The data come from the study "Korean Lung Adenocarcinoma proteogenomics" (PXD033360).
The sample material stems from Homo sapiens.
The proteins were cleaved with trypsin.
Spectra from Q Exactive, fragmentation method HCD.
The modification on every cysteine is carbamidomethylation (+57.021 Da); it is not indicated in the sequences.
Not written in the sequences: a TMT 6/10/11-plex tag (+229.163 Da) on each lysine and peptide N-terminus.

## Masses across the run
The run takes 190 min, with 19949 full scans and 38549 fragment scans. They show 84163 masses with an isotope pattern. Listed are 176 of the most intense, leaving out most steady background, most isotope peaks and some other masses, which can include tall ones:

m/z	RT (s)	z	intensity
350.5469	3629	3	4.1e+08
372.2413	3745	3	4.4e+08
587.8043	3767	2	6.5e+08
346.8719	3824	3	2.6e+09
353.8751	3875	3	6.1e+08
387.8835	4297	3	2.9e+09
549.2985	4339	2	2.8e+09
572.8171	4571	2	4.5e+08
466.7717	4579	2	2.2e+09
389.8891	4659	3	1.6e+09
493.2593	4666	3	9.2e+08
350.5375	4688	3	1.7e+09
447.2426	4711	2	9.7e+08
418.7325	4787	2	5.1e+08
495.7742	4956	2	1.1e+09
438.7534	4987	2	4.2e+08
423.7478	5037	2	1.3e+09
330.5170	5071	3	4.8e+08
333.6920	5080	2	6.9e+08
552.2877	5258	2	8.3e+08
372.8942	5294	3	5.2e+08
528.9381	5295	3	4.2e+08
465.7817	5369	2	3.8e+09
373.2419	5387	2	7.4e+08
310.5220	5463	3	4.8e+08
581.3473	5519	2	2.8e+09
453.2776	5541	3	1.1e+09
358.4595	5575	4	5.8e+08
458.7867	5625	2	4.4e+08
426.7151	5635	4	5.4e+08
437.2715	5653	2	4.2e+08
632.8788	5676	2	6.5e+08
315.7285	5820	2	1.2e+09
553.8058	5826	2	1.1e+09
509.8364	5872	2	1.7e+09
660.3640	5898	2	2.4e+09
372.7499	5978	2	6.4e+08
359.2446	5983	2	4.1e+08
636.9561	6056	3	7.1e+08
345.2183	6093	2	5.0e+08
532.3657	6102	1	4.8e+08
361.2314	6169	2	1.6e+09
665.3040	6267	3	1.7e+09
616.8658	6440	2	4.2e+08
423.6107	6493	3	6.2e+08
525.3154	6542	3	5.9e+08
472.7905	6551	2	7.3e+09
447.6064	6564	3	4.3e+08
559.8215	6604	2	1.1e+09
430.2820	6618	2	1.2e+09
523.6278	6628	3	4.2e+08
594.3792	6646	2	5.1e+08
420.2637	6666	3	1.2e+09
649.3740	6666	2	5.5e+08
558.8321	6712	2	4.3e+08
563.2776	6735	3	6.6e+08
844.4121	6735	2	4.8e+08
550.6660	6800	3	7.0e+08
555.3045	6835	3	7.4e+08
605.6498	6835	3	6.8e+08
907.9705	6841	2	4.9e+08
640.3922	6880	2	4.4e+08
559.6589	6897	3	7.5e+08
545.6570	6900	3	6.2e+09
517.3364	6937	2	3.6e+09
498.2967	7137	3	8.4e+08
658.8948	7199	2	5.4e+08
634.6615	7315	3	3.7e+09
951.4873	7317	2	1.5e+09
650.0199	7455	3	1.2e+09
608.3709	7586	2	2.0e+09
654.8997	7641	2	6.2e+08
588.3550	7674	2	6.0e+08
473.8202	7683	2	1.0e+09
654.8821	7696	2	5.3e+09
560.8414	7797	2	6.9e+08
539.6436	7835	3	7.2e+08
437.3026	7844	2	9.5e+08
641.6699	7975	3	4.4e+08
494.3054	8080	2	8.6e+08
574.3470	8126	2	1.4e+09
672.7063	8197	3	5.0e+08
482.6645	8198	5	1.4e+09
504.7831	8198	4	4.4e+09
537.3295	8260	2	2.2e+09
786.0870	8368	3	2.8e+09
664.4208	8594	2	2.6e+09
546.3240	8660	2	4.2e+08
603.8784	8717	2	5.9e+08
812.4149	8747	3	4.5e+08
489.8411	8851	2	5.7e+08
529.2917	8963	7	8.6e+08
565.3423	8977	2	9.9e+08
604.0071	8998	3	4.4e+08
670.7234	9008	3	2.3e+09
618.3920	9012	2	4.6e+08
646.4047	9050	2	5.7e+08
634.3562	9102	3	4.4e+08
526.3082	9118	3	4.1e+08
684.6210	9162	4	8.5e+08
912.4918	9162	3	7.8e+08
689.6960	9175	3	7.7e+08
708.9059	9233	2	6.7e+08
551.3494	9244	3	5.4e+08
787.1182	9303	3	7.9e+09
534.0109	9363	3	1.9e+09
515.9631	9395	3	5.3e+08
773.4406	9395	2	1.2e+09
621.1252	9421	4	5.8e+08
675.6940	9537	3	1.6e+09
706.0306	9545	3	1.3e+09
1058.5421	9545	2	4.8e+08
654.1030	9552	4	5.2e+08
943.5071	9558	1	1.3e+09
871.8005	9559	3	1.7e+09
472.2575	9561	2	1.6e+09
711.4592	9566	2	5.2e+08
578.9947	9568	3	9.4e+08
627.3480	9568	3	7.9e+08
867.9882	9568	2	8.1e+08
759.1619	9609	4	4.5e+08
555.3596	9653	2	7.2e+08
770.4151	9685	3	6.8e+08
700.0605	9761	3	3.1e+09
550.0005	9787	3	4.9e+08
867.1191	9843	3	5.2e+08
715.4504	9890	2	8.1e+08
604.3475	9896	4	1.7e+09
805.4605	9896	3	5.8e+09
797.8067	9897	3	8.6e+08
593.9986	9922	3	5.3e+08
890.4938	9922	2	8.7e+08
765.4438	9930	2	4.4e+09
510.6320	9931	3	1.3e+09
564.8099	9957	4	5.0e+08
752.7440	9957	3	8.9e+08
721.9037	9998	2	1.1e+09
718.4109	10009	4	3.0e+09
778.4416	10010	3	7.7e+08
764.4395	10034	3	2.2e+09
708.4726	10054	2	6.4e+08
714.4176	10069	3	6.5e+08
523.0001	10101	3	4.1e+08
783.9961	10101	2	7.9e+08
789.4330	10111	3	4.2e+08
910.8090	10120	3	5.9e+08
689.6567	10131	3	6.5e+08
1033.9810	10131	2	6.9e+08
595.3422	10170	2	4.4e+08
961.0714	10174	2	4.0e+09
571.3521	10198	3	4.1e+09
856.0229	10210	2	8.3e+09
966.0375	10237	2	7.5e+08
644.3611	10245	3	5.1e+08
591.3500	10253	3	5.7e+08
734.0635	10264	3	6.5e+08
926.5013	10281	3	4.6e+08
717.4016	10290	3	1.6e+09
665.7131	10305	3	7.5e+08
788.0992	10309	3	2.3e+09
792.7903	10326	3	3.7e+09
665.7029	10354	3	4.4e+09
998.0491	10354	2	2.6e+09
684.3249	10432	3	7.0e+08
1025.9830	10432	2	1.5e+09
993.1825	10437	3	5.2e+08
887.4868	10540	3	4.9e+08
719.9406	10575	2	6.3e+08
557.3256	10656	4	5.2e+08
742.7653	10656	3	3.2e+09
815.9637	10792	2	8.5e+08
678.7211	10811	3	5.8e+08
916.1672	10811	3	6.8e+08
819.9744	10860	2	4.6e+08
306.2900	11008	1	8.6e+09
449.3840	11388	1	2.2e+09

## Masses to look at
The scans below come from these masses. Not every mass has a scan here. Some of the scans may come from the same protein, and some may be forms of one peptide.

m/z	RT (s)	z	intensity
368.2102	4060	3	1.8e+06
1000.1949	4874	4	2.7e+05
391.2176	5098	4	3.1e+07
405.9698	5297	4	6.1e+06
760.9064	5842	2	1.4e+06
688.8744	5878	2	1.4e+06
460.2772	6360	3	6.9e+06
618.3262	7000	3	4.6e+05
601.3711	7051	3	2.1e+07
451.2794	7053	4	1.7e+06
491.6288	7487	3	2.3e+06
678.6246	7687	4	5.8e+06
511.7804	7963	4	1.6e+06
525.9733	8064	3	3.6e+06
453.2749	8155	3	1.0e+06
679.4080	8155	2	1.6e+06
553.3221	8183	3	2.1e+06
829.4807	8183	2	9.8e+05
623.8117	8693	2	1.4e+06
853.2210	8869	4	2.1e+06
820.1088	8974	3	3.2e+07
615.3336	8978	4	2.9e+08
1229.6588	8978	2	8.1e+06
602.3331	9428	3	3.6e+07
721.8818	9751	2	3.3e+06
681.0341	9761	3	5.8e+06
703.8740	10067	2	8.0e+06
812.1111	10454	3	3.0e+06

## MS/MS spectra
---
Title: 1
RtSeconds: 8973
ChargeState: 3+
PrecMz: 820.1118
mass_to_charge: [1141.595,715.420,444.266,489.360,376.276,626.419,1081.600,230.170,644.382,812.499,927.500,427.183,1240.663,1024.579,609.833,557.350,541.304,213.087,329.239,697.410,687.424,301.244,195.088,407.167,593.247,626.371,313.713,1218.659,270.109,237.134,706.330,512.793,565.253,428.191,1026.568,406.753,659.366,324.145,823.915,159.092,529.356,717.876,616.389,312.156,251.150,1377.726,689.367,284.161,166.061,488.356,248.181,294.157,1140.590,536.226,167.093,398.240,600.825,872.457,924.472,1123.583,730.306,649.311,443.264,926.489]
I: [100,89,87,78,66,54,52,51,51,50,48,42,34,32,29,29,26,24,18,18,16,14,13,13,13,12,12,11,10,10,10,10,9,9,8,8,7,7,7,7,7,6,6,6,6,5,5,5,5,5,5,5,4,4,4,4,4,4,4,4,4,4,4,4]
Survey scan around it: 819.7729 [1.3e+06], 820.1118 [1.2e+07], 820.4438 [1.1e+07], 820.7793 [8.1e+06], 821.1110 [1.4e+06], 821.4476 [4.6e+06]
Peak annotations: 376.276 = y1 +K, 489.360 = y2 +L, 626.419 = y3 +H, 313.713 = y3++, 812.499 = y4 +W, 406.753 = y4++, 1024.579 = y6 +PD, 512.793 = y6++, 1081.600 = y7 +G, 541.304 = y7++, 1218.659 = y8 +H, 609.833 = y8++, 659.366 = y9++ +V, 872.457 = y13++, 329.239 = b1 +V, 444.266 = b2 +D, 557.350 = b3 +I, 644.382 = b4 +S, 715.420 = b5 +A, 927.500 = b7 +PD, 1026.568 = b8 +V, 1141.595 = b9 +D, 1240.663 = b10 +V, 1377.726 = b11 +H, 689.367 = b11++, 717.876 = b12++ +G, 823.915 = b14++ +PD, 398.240 = y4-NH3++, 600.825 = y8-H2O++, 626.371 = b4-H2O, 697.410 = b5-H2O, 1123.583 = b9-H2O, 301.244 = a1, 529.356 = a3, 616.389 = a4, 687.424 = a5, 167.093 = int. HG-CO, 195.088 = int. HG, 213.087 = int. PD, 237.134 = int. VH, 251.150 = int. HL, 270.109 = int. GPD, 294.157 = int. VHG, 312.156 = int. PDV, 324.145 = int. WH, 407.167 = int. HGPD, 427.183 = int. PDVD, 536.226 = int. PDWH, 649.311 = int. PDWHL, 159.092 = imm(W), 230.170 = whole tag
Proposed peptide: VDISAPDVDVHGPDWHLK (confidence 0.99)
From: Neuroblast differentiation-associated protein AHNAK (AHNAK, Q09666)

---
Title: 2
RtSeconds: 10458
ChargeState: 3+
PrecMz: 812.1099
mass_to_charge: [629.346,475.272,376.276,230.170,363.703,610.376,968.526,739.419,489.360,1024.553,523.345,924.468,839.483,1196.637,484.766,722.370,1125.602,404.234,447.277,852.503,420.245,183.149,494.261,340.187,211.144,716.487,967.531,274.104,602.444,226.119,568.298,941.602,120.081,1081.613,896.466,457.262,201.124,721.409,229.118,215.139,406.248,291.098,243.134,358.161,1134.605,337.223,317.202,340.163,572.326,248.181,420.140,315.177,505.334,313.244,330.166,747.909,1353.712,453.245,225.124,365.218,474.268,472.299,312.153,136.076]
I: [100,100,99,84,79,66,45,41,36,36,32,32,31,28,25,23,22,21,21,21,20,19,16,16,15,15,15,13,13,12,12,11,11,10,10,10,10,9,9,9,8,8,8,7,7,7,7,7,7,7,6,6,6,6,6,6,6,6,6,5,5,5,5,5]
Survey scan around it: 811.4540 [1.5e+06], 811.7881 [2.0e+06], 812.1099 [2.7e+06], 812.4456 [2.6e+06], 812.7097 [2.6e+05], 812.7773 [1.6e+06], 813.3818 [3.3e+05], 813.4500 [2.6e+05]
Peak annotations: 376.276 = y1 +K, 523.345 = y2 +F, 610.376 = y3 +S, 739.419 = y4 +E, 852.503 = y5 +L, 967.531 = y6 +D, 1024.553 = y7 +G, 1125.602 = y8 +T, 1353.712 = y10 +DL, 317.202 = b1 +S, 404.234 = b2 +S, 475.272 = b3 +A, 572.326 = b4 +P, 629.346 = b5 +G, 839.483 = b7 +PL, 968.526 = b8 +E, 1081.613 = b9 +L, 1196.637 = b10 +D, 505.334 = y2-H2O, 721.409 = y4-H2O, 457.262 = b3-H2O, 447.277 = a3, 183.149 = int. PL-CO, 201.124 = int. LD-CO, 211.144 = int. PL, 215.139 = int. LT, 225.124 = int. LE-H2O, 226.119 = int. APG, 229.118 = int. LD, 243.134 = int. LE, 274.104 = int. TGD, 312.153 = int. DLT-H2O, 330.166 = int. DLT, 340.187 = int. PLE, 358.161 = int. ELD, 365.218 = int. PGPL, 494.261 = int. PGPLE, 568.298 = int. PLELD, 120.081 = imm(F), 230.170 = whole tag
Proposed peptide: SSAPGPLELDLTGDLESFK (confidence 0.99)
From: Rho GDP-dissociation inhibitor 1 (ARHGDIA, P52565)

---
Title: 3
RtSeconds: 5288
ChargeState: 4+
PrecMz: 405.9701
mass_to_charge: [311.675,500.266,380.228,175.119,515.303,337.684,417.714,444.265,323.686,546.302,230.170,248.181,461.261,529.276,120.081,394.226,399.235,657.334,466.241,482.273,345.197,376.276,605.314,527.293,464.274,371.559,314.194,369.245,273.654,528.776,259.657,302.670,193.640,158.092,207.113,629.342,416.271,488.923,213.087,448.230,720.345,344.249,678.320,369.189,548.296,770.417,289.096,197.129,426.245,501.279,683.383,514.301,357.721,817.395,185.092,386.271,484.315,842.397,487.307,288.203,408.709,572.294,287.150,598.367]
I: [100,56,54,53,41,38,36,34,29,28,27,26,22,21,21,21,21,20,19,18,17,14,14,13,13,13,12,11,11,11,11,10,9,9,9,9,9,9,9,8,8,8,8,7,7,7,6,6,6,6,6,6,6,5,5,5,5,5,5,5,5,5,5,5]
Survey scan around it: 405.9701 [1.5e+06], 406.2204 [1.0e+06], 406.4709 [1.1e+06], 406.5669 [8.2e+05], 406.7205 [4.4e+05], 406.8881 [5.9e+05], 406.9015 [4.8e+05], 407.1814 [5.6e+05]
Peak annotations: 175.119 = y1 +R, 311.675 = y5++, 369.189 = y6++ +D, 417.714 = y7++ +P, 386.271 = b1 +R, 193.640 = b1++, 546.302 = b2 +C, 273.654 = b2++, 337.684 = b3++ +Q, 394.226 = b4++ +L, 500.266 = b6++ +PD, 528.776 = b7++ +G, 572.294 = b8++ +S, 158.092 = y1-NH3, 314.194 = y2-NH3, 461.261 = y3-NH3, 548.296 = y4-NH3, 605.314 = y5-NH3, 302.670 = y5-H2O++, 720.345 = y6-NH3, 817.395 = y7-NH3, 408.709 = y7-H2O++, 529.276 = b2-NH3, 657.334 = b3-NH3, 770.417 = b4-NH3, 185.092 = int. PD-CO, 213.087 = int. PD, 289.096 = int. CQ, 448.230 = int. GSFR, 120.081 = imm(F), 230.170 = whole tag
Proposed peptide: RCQLPDGSFRR (confidence 0.99)
From: U5 small nuclear ribonucleoprotein 200 kDa helicase (SNRNP200, O75643)

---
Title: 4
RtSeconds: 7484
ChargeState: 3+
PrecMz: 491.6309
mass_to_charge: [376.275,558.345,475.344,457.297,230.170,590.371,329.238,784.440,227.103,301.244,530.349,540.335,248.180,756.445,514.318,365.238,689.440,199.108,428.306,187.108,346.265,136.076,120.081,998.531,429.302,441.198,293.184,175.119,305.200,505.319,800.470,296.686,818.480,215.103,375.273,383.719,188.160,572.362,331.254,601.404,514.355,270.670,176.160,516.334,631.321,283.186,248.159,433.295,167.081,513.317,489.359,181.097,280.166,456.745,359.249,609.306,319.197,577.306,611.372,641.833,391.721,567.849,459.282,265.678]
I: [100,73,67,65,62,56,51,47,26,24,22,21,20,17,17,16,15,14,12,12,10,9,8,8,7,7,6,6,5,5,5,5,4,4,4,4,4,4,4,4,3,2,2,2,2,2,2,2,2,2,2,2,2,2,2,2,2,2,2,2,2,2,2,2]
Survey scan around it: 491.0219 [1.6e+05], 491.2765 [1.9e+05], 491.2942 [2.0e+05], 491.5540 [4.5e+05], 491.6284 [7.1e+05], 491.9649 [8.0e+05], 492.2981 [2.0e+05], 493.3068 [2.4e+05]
Peak annotations: 376.275 = y1 +K, 475.344 = y2 +V, 590.371 = y3 +D, 689.440 = y4 +V, 818.480 = y5 +E, 329.238 = b1 +V, 457.297 = b2 +Q, 558.345 = b3 +T, 784.440 = b5 +PE, 998.531 = b7 +VD, 359.249 = y1-NH3, 572.362 = y3-H2O, 800.470 = y5-H2O, 540.335 = b3-H2O, 301.244 = a1, 429.302 = a2, 530.349 = a3, 756.445 = a5, 181.097 = int. TP-H2O, 187.108 = int. VD-CO, 199.108 = int. TP, 215.103 = int. VD, 227.103 = int. PE, 441.198 = int. PEVD, 230.170 = whole tag
Proposed peptide: VQTPEVDVK (confidence 0.99)
From: Neuroblast differentiation-associated protein AHNAK (AHNAK, Q09666)

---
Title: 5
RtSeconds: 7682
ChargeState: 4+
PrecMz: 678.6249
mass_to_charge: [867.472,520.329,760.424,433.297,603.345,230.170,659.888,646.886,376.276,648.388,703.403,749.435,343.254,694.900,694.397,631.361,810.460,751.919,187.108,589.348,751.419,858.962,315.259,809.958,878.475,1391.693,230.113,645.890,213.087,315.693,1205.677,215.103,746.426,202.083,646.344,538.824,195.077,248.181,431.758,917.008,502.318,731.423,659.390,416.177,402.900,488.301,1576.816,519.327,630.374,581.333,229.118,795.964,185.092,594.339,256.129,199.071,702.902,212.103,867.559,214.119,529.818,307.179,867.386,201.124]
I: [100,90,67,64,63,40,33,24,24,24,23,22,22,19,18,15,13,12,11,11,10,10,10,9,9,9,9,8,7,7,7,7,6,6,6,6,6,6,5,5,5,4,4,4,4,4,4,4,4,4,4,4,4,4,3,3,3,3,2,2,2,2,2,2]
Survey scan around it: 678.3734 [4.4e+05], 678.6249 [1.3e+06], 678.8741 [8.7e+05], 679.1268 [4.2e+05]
Peak annotations: 376.276 = y1 +K, 433.297 = y2 +G, 520.329 = y3 +S, 648.388 = y4 +Q, 749.435 = y5 +T, 878.475 = y6 +E, 343.254 = b1 +I, 431.758 = b5++, 488.301 = b6++ +L, 538.824 = b7++ +T, 1205.677 = b8 +E, 603.345 = b8++, 659.888 = b9++ +I, 703.403 = b10++ +S, 760.424 = b11++ +N, 809.958 = b12++ +V, 867.472 = b13++ +D, 917.008 = b14++ +V, 502.318 = y3-H2O, 630.374 = y4-H2O, 631.361 = y4-NH3, 315.693 = y4-H2O++, 731.423 = y5-H2O, 529.818 = b7-H2O++, 594.339 = b8-H2O++, 694.397 = b10-H2O++, 751.419 = b11-H2O++, 858.962 = b13-NH3++, 315.259 = a1, 187.108 = int. VD-CO, 201.124 = int. IS, 202.083 = int. SN, 212.103 = int. TQ-H2O, 214.119 = int. NV, 215.103 = int. VD, 229.118 = int. VE, 230.113 = int. TQ, 416.177 = int. SNVD, 230.170 = whole tag, 694.900 = b10-H2O++ iso1, 751.919 = b11-H2O++ iso1, 810.460 = b12++ iso1
Proposed peptide: IPRHELTEISNVDVETQSGK via the M+1 peak (confidence 0.99)
From: Neuroblast differentiation-associated protein AHNAK (AHNAK, Q09666)

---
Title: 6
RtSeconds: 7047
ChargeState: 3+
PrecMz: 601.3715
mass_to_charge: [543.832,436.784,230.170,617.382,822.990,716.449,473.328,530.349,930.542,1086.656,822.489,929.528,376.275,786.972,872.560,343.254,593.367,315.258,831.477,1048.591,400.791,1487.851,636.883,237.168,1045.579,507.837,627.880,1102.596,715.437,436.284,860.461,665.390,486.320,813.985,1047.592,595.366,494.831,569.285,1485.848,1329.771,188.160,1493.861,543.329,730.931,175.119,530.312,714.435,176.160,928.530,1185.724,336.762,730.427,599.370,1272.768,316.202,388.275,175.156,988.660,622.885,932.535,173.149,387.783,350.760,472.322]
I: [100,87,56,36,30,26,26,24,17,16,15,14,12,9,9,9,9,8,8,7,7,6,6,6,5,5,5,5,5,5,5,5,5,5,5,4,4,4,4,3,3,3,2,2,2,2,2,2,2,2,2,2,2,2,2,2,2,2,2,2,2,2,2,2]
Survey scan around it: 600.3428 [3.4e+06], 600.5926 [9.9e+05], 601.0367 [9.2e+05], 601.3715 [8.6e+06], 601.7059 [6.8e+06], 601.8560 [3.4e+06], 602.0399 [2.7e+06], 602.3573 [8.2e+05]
Peak annotations: 376.275 = y1 +K, 473.328 = y2 +P, 237.168 = y2++, 530.349 = y3 +G, 617.382 = y4 +S, 716.449 = y5 +V, 831.477 = y6 +D, 930.542 = y7 +V, 1045.579 = y8 +D, 1102.596 = y9 +G, 730.427 = y10++ +K, 343.254 = b1 +L, 350.760 = b2++ +K, 872.560 = b4 +GD, 436.784 = b4++, 486.320 = b5++ +V, 1086.656 = b6 +D, 543.832 = b6++, 1185.724 = b7 +V, 593.367 = b7++, 636.883 = b8++ +S, 1329.771 = b9 +G, 665.390 = b9++, 599.370 = y4-H2O, 627.880 = b8-H2O++, 315.258 = a1, 595.366 = parent-H2O+++, 530.312 = int. KGD, 230.170 = whole tag, 730.931 = y10++ iso1
Proposed peptide: LKGDVDVSGPK (confidence 0.99)
From: Neuroblast differentiation-associated protein AHNAK (AHNAK, Q09666)

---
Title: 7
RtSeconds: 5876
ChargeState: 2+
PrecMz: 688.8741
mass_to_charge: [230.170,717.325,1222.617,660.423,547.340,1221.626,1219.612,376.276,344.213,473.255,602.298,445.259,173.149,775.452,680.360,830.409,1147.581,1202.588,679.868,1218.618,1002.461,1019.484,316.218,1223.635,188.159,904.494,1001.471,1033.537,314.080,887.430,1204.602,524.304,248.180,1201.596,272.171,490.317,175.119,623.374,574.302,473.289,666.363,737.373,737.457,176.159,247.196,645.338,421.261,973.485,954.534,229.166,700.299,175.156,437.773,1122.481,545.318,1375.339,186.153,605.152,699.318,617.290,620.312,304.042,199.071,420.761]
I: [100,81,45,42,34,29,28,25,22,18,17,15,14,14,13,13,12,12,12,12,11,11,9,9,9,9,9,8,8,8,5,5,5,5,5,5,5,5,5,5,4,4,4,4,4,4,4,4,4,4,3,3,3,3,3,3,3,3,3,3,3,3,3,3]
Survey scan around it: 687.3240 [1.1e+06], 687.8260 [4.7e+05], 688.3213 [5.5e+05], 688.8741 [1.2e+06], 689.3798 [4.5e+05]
Peak annotations: 376.276 = y1 +K, 490.317 = y2 +N, 547.340 = y3 +G, 660.423 = y4 +I, 775.452 = y5 +D, 904.494 = y6 +E, 1033.537 = y7 +E, 344.213 = b1 +N, 473.255 = b2 +E, 602.298 = b3 +E, 717.325 = b4 +D, 830.409 = b5 +I, 887.430 = b6 +G, 1001.471 = b7 +N, 473.289 = y2-NH3, 699.318 = b4-H2O, 700.299 = b4-NH3, 316.218 = a1, 445.259 = a2, 574.302 = a3, 973.485 = a7, 679.868 = parent-H2O++, 680.360 = parent-NH3++, 230.170 = whole tag
Proposed peptide: NEEDIGNK (confidence 0.99)
From: RUN and FYVE domain-containing protein 2 (RUFY2, Q8WXA3)

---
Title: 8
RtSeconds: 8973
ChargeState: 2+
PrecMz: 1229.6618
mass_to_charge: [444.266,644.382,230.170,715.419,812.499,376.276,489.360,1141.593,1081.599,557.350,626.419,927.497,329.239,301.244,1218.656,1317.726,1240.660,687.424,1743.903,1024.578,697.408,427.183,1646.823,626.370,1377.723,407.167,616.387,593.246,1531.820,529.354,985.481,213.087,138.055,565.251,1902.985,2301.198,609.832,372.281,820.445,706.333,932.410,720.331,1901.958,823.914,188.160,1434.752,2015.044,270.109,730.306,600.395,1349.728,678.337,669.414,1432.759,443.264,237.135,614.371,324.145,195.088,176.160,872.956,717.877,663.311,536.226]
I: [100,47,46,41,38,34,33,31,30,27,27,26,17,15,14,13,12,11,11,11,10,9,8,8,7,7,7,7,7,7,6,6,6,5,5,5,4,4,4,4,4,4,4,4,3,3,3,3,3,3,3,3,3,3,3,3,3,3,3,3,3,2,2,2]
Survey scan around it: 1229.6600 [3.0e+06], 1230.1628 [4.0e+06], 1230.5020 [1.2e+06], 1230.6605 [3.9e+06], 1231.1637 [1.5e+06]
Same neutral mass as scan 1, at another charge and at about the same time. The peaks in common include scan 1's b14++, y1, y2, y3, y4, y6, y7 and y8.
Peak annotations: 376.276 = y1 +K, 489.360 = y2 +L, 626.419 = y3 +H, 812.499 = y4 +W, 1024.578 = y6 +PD, 1081.599 = y7 +G, 1218.656 = y8 +H, 1317.726 = y9 +V, 1432.759 = y10 +D, 1743.903 = y13 +PDV, 1901.958 = y15 +SA, 2015.044 = y16 +I, 329.239 = b1 +V, 444.266 = b2 +D, 557.350 = b3 +I, 644.382 = b4 +S, 715.419 = b5 +A, 927.497 = b7 +PD, 1141.593 = b9 +VD, 1240.660 = b10 +V, 1377.723 = b11 +H, 1434.752 = b12 +G, 717.877 = b12++, 1646.823 = b14 +PD, 823.914 = b14++, 985.481 = b16++ +WH, 626.370 = b4-H2O, 697.408 = b5-H2O, 301.244 = a1, 529.354 = a3, 616.387 = a4, 687.424 = a5, 1349.728 = a11, 195.088 = int. HG, 213.087 = int. PD, 237.135 = int. VH, 270.109 = int. GPD, 324.145 = int. WH, 407.167 = int. HGPD, 427.183 = int. PDVD, 536.226 = int. PDWH, 663.311 = int. PDVDVH, 230.170 = whole tag
Proposed peptide: VDISAPDVDVHGPDWHLK (confidence 0.99)
From: Neuroblast differentiation-associated protein AHNAK (AHNAK, Q09666)

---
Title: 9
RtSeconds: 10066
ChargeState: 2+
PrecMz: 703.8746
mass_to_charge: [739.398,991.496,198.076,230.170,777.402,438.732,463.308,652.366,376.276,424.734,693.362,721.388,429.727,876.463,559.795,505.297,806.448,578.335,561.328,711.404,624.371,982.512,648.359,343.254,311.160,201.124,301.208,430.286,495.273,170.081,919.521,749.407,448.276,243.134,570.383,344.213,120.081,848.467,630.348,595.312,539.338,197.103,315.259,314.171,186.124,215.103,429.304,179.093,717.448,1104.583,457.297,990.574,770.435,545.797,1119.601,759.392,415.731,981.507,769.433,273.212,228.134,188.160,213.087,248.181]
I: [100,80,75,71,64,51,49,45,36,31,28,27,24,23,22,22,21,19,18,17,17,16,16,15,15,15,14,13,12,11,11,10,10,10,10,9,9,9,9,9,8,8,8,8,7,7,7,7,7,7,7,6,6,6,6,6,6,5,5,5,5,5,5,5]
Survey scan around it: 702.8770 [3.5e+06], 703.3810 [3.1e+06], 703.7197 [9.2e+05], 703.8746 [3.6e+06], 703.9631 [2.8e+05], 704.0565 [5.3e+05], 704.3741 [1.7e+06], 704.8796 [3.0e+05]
Peak annotations: 630.348 = y6, 759.392 = y7 +E, 343.254 = b1 +I, 430.286 = b2 +S, 561.328 = b3 +M, 648.359 = b4 +S, 777.402 = b5 +E, 876.463 = b6 +V, 991.496 = b7 +D, 1104.583 = b8 +L, 315.259 = a1, 749.407 = a5, 230.170 = whole tag
Proposed peptide: ISMSEVDLNVA (confidence 0.99)
From: Neuroblast differentiation-associated protein AHNAK (AHNAK, Q09666)

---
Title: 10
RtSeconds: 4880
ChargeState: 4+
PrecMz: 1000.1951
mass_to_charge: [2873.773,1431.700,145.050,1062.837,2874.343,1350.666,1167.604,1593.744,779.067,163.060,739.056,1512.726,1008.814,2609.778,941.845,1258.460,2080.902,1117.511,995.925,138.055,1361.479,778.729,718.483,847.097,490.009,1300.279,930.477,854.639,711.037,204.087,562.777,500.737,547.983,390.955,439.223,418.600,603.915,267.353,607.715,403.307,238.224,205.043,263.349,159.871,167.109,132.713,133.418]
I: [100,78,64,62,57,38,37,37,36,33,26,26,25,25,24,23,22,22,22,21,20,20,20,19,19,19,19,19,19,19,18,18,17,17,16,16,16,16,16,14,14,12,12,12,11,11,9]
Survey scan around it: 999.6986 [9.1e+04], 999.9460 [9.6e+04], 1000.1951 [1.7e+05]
Peak annotations: none
Proposed peptide: unknown

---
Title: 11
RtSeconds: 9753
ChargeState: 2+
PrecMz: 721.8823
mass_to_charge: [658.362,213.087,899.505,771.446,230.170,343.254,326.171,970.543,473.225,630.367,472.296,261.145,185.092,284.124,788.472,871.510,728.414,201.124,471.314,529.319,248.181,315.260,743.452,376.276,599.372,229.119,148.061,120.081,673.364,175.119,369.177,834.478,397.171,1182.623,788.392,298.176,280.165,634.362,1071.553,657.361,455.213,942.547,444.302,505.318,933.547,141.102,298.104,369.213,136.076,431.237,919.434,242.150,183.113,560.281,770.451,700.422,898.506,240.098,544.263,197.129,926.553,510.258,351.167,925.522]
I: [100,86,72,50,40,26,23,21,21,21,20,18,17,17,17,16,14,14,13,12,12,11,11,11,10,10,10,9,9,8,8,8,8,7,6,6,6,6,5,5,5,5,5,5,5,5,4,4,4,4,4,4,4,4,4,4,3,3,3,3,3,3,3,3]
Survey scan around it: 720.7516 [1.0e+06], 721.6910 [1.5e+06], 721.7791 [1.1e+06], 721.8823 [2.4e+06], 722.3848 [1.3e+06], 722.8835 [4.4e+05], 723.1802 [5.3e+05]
Peak annotations: 148.061 = y1 +E, 261.145 = y2 +L, 473.225 = y4 +PD, 544.263 = y5 +A, 343.254 = b1 +L, 472.296 = b2 +E, 529.319 = b3 +G, 658.362 = b4 +E, 771.446 = b5 +L, 899.505 = b6 +Q, 970.543 = b7 +A, 1182.623 = b9 +PD, 455.213 = y4-H2O, 315.260 = a1, 444.302 = a2, 630.367 = a4, 743.452 = a5, 871.510 = a6, 942.547 = a7, 185.092 = int. PD-CO, 201.124 = int. DL-CO, 213.087 = int. PD, 229.119 = int. DL, 242.150 = int. LQ, 284.124 = int. APD, 326.171 = int. PDL, 230.170 = whole tag
Proposed peptide: LEGELQAPDLE (confidence 0.99)
From: Neuroblast differentiation-associated protein AHNAK (AHNAK, Q09666)

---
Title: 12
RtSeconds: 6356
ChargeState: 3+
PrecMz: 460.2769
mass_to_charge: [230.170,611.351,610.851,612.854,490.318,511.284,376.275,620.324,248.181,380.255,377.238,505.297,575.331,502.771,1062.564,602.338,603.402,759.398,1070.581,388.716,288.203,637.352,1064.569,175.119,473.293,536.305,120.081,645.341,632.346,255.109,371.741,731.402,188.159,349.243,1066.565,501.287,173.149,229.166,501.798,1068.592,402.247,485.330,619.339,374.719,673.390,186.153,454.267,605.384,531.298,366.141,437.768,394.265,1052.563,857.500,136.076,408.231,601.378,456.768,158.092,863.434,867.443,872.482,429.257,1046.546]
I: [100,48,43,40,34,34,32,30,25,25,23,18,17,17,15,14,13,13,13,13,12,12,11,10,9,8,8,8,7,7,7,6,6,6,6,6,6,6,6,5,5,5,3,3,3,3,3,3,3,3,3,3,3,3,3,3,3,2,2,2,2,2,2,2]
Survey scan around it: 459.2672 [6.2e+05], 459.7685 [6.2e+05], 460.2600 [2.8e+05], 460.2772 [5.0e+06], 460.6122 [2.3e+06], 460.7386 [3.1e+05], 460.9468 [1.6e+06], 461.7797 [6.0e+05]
Peak annotations: 376.275 = y1 +K, 490.318 = y2 +N, 603.402 = y3 +L, 380.255 = y4++ +R, 437.768 = y5++ +D, 501.798 = y6++ +Q, 377.238 = b1 +F, 505.297 = b2 +Q, 620.324 = b3 +D, 388.716 = b4++ +R, 473.293 = y2-NH3, 371.741 = y4-NH3++, 857.500 = y5-NH3, 429.257 = y5-NH3++, 759.398 = b4-NH3, 872.482 = b5-NH3, 349.243 = a1, 120.081 = imm(F), 230.170 = whole tag
Proposed peptide: FQDRLNK (confidence 0.99)
From: U5 small nuclear ribonucleoprotein 200 kDa helicase (SNRNP200, O75643)

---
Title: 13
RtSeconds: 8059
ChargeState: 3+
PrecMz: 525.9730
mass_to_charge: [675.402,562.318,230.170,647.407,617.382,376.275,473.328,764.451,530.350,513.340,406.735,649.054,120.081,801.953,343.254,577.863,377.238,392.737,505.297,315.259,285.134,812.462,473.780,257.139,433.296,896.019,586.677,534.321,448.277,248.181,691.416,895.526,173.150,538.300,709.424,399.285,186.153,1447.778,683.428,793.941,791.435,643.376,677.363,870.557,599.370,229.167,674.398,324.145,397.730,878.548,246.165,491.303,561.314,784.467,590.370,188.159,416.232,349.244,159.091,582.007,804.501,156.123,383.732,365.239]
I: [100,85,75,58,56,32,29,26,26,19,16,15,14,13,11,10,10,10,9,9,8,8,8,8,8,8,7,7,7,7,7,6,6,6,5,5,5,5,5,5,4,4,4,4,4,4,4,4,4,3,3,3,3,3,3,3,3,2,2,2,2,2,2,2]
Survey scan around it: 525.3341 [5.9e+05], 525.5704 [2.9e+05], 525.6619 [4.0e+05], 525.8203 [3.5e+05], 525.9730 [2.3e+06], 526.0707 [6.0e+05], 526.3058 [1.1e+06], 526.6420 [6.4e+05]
Peak annotations: 376.275 = y1 +K, 473.328 = y2 +P, 530.350 = y3 +G, 617.382 = y4 +S, 764.451 = y5 +F, 377.238 = b1 +F, 448.277 = b2 +A, 505.297 = b3 +G, 562.318 = b4 +G, 675.402 = b5 +L, 812.462 = b6 +H, 406.735 = b6++, 599.370 = y4-H2O, 397.730 = b6-H2O++, 349.244 = a1, 534.321 = a4, 647.407 = a5, 784.467 = a6, 257.139 = int. HF-CO, 285.134 = int. HF, 120.081 = imm(F), 230.170 = whole tag
Proposed peptide: FAGGLHFSGPK (confidence 0.99)
From: Neuroblast differentiation-associated protein AHNAK (AHNAK, Q09666)

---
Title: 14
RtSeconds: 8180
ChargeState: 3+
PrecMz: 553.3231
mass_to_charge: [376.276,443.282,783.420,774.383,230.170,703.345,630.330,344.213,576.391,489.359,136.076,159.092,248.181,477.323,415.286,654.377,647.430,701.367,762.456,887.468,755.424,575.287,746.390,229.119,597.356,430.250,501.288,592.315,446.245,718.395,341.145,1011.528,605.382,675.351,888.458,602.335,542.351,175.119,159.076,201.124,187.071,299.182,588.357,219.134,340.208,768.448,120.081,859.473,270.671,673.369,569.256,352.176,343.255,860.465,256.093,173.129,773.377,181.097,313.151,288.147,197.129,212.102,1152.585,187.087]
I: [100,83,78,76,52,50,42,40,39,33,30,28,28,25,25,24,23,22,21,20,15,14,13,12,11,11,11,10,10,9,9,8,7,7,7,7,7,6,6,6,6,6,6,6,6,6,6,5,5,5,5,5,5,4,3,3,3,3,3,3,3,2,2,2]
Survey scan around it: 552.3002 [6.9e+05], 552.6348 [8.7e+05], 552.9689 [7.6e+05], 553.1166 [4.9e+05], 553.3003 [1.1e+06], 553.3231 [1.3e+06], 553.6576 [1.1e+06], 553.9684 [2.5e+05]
Peak annotations: 376.276 = y1 +K, 489.359 = y2 +L, 576.391 = y3 +S, 647.430 = y4 +A, 762.456 = y5 +D, 344.213 = b1 +N, 443.282 = b2 +V, 597.356 = b4 +PG, 654.377 = b5 +G, 783.420 = b6 +E, 1011.528 = b8 +ID, 415.286 = a2, 755.424 = a6, 159.076 = int. AS, 173.129 = int. SL-CO, 187.071 = int. GE, 197.129 = int. VP, 201.124 = int. SL, 212.102 = int. PGG, 229.119 = int. ID, 341.145 = int. PGGE, 569.256 = int. PGGEID, 230.170 = whole tag
Proposed peptide: NVPGGEIDASLK (confidence 0.99)
From: Neuroblast differentiation-associated protein AHNAK (AHNAK, Q09666)

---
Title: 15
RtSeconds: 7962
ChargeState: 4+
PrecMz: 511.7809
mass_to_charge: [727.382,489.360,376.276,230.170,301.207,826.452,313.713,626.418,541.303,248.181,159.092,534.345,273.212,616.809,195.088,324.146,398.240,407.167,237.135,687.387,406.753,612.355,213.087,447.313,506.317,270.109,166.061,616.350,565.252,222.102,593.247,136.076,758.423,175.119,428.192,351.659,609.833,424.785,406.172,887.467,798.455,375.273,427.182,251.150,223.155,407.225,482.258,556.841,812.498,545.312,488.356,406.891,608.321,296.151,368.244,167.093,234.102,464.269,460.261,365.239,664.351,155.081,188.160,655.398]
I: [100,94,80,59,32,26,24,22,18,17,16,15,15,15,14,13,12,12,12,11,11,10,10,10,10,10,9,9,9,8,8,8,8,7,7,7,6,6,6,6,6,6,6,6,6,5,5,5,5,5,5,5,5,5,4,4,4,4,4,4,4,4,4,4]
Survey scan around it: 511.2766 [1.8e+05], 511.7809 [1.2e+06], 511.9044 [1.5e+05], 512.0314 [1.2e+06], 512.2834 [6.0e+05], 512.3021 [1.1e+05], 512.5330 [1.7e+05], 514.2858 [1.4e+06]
Relative to scan 8, the neutral mass is about 414.21 Da lighter. Recurring here: scan 8's y1, y2, y3 and y4. Shifted by that mass, divided by the ion's charge: scan 8's b5 to 301.207 (b1 here), b9 to 727.382 (b5 here), b10 to 826.452 (b6 here), b14++ to 616.809 (b10++ here).
Peak annotations: 376.276 = y1 +K, 489.360 = y2 +L, 626.418 = y3 +H, 313.713 = y3++, 812.498 = y4 +W, 406.753 = y4++, 464.269 = y5++ +D, 541.303 = y7++ +GP, 609.833 = y8++ +H, 406.891 = y8+++, 301.207 = b1 +A, 612.355 = b4 +PDV, 727.382 = b5 +D, 826.452 = b6 +V, 482.258 = b7++ +H, 616.809 = b10++ +GPD, 398.240 = y4-NH3++, 273.212 = a1, 798.455 = a6, 155.081 = int. GP, 167.093 = int. HG-CO, 195.088 = int. HG, 213.087 = int. PD, 223.155 = int. HL-CO, 237.135 = int. VH, 251.150 = int. HL, 270.109 = int. GPD, 296.151 = int. WH-CO, 324.146 = int. WH, 407.167 = int. HGPD, 427.182 = int. PDVD, 159.092 = imm(W), 230.170 = whole tag, 407.225 = y8+++ iso1
Proposed peptide: APDVDVHGPDWHLK (confidence 0.99)
From: Neuroblast differentiation-associated protein AHNAK (AHNAK, Q09666)

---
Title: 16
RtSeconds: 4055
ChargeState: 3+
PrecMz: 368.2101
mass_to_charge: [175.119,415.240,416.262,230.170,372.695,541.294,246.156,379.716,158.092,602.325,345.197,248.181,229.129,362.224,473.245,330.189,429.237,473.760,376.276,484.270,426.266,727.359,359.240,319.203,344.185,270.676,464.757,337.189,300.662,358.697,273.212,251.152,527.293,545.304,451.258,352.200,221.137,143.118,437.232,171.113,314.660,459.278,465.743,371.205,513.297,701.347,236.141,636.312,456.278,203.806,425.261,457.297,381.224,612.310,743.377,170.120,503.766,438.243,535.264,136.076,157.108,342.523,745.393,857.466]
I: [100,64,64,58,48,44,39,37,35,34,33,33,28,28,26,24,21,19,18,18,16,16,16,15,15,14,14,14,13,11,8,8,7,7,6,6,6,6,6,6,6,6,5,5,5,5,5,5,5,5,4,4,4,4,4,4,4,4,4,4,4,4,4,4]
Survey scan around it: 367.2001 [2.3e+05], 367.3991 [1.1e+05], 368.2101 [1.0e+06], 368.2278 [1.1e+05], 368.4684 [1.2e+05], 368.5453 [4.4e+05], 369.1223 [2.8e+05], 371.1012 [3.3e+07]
Peak annotations: 175.119 = y1 +R, 246.156 = y2 +A, 359.240 = y3 +L, 416.262 = y4 +G, 545.304 = y5 +E, 602.325 = y6 +G, 379.716 = y7++ +R, 345.197 = b1 +D, 251.152 = b2++ +R, 344.185 = b4++ +GE, 372.695 = b5++ +G, 857.466 = b6 +L, 429.237 = b6++, 464.757 = b7++ +A, 157.108 = y1-H2O, 158.092 = y1-NH3, 229.129 = y2-NH3, 527.293 = y5-H2O, 371.205 = y7-NH3++, 484.270 = b2-NH3, 541.294 = b3-NH3, 727.359 = b5-NH3, 143.118 = int. GL-CO, 171.113 = int. GL, 230.170 = whole tag
Proposed peptide: DRGEGLAR (confidence 0.99)
From: Hematopoietic progenitor cell antigen CD34 (CD34, P28906)

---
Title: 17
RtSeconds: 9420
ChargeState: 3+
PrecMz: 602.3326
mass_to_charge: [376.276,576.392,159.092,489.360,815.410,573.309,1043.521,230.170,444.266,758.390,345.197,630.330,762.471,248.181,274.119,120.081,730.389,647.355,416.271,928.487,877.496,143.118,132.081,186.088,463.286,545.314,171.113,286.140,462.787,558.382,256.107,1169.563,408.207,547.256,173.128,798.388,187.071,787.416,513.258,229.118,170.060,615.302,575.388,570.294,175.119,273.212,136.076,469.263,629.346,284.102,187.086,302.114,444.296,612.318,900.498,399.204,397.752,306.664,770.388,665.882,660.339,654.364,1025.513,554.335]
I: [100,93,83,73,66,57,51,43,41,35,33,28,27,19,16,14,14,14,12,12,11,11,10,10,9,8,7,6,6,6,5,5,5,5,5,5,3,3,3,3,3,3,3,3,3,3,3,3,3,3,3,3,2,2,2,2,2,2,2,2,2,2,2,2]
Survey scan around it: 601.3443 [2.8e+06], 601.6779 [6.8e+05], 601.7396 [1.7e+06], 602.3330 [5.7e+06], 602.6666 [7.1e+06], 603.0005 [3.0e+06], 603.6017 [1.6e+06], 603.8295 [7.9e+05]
Peak annotations: 376.276 = y1 +K, 489.360 = y2 +L, 576.392 = y3 +S, 762.471 = y4 +W, 877.496 = y5 +D, 345.197 = b1 +D, 444.266 = b2 +V, 573.309 = b3 +E, 630.330 = b4 +G, 758.390 = b5 +Q, 815.410 = b6 +G, 928.487 = b7 +L, 1043.521 = b8 +D, 558.382 = y3-H2O, 612.318 = b4-H2O, 798.388 = b6-NH3, 1025.513 = b8-H2O, 416.271 = a2, 545.314 = a3, 730.389 = a5, 787.416 = a6, 900.498 = a7, 143.118 = int. GL-CO, 171.113 = int. GL, 186.088 = int. GQ, 187.071 = int. EG, 229.118 = int. VE, 256.107 = int. WS-H2O, 274.119 = int. WS, 286.140 = int. VEG, 302.114 = int. DW, 159.092 = imm(W), 230.170 = whole tag
Proposed peptide: DVEGQGLDWSLK (confidence 0.99)
From: Neuroblast differentiation-associated protein AHNAK (AHNAK, Q09666)

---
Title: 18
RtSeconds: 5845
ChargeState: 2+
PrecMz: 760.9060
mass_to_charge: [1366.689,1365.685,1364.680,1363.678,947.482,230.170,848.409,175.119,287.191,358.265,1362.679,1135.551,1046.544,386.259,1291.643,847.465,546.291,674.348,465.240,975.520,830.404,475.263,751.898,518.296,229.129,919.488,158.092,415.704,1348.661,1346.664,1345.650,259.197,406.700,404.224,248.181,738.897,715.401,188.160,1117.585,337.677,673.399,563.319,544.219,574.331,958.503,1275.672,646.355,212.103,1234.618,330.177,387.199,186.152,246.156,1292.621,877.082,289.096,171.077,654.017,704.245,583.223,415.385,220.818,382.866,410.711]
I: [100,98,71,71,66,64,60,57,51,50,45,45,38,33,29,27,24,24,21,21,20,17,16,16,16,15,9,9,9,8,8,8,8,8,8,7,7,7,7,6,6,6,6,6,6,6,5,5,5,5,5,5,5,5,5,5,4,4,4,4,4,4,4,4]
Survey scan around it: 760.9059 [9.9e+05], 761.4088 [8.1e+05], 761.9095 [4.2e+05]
Peak annotations: 175.119 = y1 +R, 246.156 = y2 +A, 404.224 = y4 +GT, 475.263 = y5 +A, 574.331 = y6 +V, 673.399 = y7 +V, 847.465 = y9 +SS, 975.520 = y10 +Q, 1135.551 = y11 +C, 1234.618 = y12 +V, 287.191 = b1 +G, 386.259 = b2 +V, 546.291 = b3 +C, 674.348 = b4 +Q, 848.409 = b6 +SS, 947.482 = b7 +V, 1046.544 = b8 +V, 1117.585 = b9 +A, 158.092 = y1-NH3, 229.129 = y2-NH3, 330.177 = y3-NH3, 387.199 = y4-NH3, 958.503 = y10-NH3, 830.404 = b6-H2O, 259.197 = a1, 358.265 = a2, 518.296 = a3, 646.355 = a4, 919.488 = a7, 751.898 = parent-H2O++, 289.096 = int. CQ, 230.170 = whole tag
Proposed peptide: GVCQSSVVAGTAR (confidence 0.99)
From: Neurogenic locus notch homolog protein 3 (NOTCH3, Q9UM47)

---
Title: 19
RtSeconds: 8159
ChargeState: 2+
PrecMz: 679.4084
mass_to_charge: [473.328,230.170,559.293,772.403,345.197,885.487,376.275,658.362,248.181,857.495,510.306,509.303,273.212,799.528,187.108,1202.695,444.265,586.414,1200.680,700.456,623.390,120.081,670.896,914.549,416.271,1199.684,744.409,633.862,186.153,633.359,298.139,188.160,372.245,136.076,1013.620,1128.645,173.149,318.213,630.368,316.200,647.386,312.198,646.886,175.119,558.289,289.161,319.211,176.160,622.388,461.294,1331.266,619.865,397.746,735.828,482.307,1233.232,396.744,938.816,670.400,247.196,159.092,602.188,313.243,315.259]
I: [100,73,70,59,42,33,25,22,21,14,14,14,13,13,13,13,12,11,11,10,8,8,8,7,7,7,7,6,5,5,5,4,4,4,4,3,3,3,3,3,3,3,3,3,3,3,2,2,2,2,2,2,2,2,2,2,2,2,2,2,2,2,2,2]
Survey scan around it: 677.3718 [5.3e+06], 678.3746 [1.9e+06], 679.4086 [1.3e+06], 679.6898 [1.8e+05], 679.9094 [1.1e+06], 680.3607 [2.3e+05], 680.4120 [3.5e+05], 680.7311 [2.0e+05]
Peak annotations: 376.275 = y1 +K, 473.328 = y2 +P, 586.414 = y3 +L, 700.456 = y4 +N, 799.528 = y5 +V, 914.549 = y6 +D, 1013.620 = y7 +V, 345.197 = b1 +D, 444.265 = b2 +V, 559.293 = b3 +D, 658.362 = b4 +V, 772.403 = b5 +N, 885.487 = b6 +L, 416.271 = a2, 630.368 = a4, 744.409 = a5, 857.495 = a6, 670.400 = parent-H2O++, 670.896 = parent-NH3++, 230.170 = whole tag
Proposed peptide: DVDVNLPK (confidence 0.99)
From: Neuroblast differentiation-associated protein AHNAK (AHNAK, Q09666)

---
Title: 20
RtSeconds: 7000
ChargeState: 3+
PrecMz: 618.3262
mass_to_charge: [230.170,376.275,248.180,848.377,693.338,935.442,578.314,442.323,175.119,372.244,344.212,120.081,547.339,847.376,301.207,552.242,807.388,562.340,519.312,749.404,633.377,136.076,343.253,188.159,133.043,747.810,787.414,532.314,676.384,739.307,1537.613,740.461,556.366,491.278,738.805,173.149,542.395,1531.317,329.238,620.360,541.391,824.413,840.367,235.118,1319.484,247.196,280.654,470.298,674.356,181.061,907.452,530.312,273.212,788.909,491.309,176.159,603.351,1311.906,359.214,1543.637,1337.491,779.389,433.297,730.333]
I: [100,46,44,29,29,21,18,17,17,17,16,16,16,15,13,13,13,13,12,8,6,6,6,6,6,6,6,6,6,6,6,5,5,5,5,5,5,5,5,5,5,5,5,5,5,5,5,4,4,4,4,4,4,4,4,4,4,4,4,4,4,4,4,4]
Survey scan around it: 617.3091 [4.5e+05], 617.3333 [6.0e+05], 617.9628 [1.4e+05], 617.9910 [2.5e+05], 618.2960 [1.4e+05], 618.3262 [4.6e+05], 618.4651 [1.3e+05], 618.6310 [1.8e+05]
Peak annotations: none
Proposed peptide: no peptide assigned

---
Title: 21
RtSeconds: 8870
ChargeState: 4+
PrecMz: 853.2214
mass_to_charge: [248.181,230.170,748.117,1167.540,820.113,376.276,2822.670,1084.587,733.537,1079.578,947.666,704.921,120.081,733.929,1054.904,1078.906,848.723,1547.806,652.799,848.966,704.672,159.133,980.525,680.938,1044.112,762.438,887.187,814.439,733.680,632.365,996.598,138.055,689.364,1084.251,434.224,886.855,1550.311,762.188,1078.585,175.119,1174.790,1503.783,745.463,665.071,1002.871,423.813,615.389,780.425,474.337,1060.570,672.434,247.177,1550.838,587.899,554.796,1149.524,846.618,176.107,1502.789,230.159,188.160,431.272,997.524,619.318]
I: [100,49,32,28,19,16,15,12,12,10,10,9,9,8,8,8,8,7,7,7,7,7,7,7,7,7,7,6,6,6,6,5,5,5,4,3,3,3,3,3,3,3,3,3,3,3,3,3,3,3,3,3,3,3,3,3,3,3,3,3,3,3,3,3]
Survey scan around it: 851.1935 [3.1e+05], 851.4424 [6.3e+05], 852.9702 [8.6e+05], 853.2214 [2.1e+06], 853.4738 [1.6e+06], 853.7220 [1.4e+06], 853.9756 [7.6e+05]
Peak annotations: 376.276 = y1 +K, 733.537 = y2 +K, 846.618 = y3 +I, 423.813 = y3++, 947.666 = y4 +T, 474.337 = y4++, 1174.790 = y6 +NL, 587.899 = y6++, 680.938 = y7++ +W, 745.463 = y8++ +E, 672.434 = y7-NH3++, 848.723 = parent-NH3++++, 120.081 = imm(F), 230.170 = whole tag, 848.966 = parent-NH3++++ iso1
Proposed peptide: FTDDDKTDHLSWEWNLTIKK via the M+1 peak (confidence 0.90)
From: Rho GDP-dissociation inhibitor 1 (ARHGDIA, P52565)

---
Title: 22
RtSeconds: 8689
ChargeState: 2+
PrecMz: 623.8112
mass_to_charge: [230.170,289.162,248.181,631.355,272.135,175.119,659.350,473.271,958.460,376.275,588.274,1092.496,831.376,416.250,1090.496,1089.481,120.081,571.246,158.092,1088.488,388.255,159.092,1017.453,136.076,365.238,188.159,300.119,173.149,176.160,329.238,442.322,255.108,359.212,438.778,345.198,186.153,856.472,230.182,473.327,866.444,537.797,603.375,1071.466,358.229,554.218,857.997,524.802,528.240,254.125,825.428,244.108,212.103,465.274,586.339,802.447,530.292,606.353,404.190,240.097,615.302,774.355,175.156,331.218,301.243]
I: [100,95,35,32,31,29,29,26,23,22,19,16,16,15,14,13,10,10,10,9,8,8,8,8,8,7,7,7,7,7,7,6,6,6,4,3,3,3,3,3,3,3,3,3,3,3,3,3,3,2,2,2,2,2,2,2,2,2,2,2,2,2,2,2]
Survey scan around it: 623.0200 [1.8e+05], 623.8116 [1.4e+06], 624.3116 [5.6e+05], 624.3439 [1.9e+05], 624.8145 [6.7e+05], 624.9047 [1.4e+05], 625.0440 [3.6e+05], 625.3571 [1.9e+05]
Peak annotations: 175.119 = y1 +R, 289.162 = y2 +N, 404.190 = y3 +D, 588.274 = y5 +PS, 774.355 = y6 +W, 831.376 = y7 +G, 416.250 = b1 +W, 473.271 = b2 +G, 659.350 = b3 +W, 958.460 = b6 +PSD, 158.092 = y1-NH3, 272.135 = y2-NH3, 571.246 = y5-NH3, 825.428 = b5-H2O, 388.255 = a1, 631.355 = a3, 615.302 = parent-NH3++, 244.108 = int. GW, 300.119 = int. PSD, 159.092 = imm(W), 230.170 = whole tag
Proposed peptide: WGWPSDNR (confidence 0.99)
From: RNA guanine-N7 methyltransferase activating subunit (RAMAC, Q9BTL3) (or a close relative)

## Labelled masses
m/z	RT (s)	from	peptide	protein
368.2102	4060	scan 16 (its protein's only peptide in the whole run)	DRGEGLAR	CD34 (rests on one peptide)
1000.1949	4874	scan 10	unassigned	-
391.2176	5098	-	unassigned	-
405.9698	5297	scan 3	RCQLPDGSFRR	SNRNP200
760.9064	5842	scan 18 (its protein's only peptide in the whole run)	GVCQSSVVAGTAR	NOTCH3 (rests on one peptide)
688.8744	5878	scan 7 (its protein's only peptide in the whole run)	NEEDIGNK	RUFY2 (rests on one peptide)
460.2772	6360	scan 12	FQDRLNK	SNRNP200
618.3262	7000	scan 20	unassigned	-
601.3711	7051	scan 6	LKGDVDVSGPK	AHNAK
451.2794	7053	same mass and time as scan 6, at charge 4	LKGDVDVSGPK	AHNAK
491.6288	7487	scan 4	VQTPEVDVK	AHNAK
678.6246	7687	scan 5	IPRHELTEISNVDVETQSGK via the M+1 peak	AHNAK
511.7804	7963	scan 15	APDVDVHGPDWHLK	AHNAK
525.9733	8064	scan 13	FAGGLHFSGPK	AHNAK
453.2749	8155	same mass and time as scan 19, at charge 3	DVDVNLPK	AHNAK
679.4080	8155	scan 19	DVDVNLPK	AHNAK
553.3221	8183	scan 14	NVPGGEIDASLK	AHNAK
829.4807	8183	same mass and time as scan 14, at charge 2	NVPGGEIDASLK	AHNAK
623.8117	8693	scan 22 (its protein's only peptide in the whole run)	WGWPSDNR	RAMAC (or a close relative) (rests on one peptide)
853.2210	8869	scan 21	FTDDDKTDHLSWEWNLTIKK via the M+1 peak	ARHGDIA
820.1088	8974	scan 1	VDISAPDVDVHGPDWHLK	AHNAK
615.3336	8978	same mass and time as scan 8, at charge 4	VDISAPDVDVHGPDWHLK	AHNAK
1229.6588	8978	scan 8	VDISAPDVDVHGPDWHLK	AHNAK
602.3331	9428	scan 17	DVEGQGLDWSLK	AHNAK
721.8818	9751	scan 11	LEGELQAPDLE	AHNAK
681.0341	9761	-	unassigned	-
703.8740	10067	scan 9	ISMSEVDLNVA	AHNAK
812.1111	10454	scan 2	SSAPGPLELDLTGDLESFK	ARHGDIA

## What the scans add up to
- Scans 1, 4, 5, 6, 8, 9, 11, 13, 14, 15, 17 and 19: 11 peptides of Neuroblast differentiation-associated protein AHNAK (AHNAK, Q09666). These scans cover residues 184-203, 569-579, 735-748, 1114-1125, 1364-1381, 2785-2792, 3307-3317, 3364-3372, 5045-5056, 5113-5123 and 5613-5623 of its 5890 residues.
- Scans 2 and 21: 2 peptides of Rho GDP-dissociation inhibitor 1 (ARHGDIA, P52565). These scans cover residues 80-98 and 181-200 of its 204 residues.
- Scans 3 and 12: 2 peptides of U5 small nuclear ribonucleoprotein 200 kDa helicase (SNRNP200, O75643). These scans cover residues 427-437 and 1397-1403 of its 2136 residues.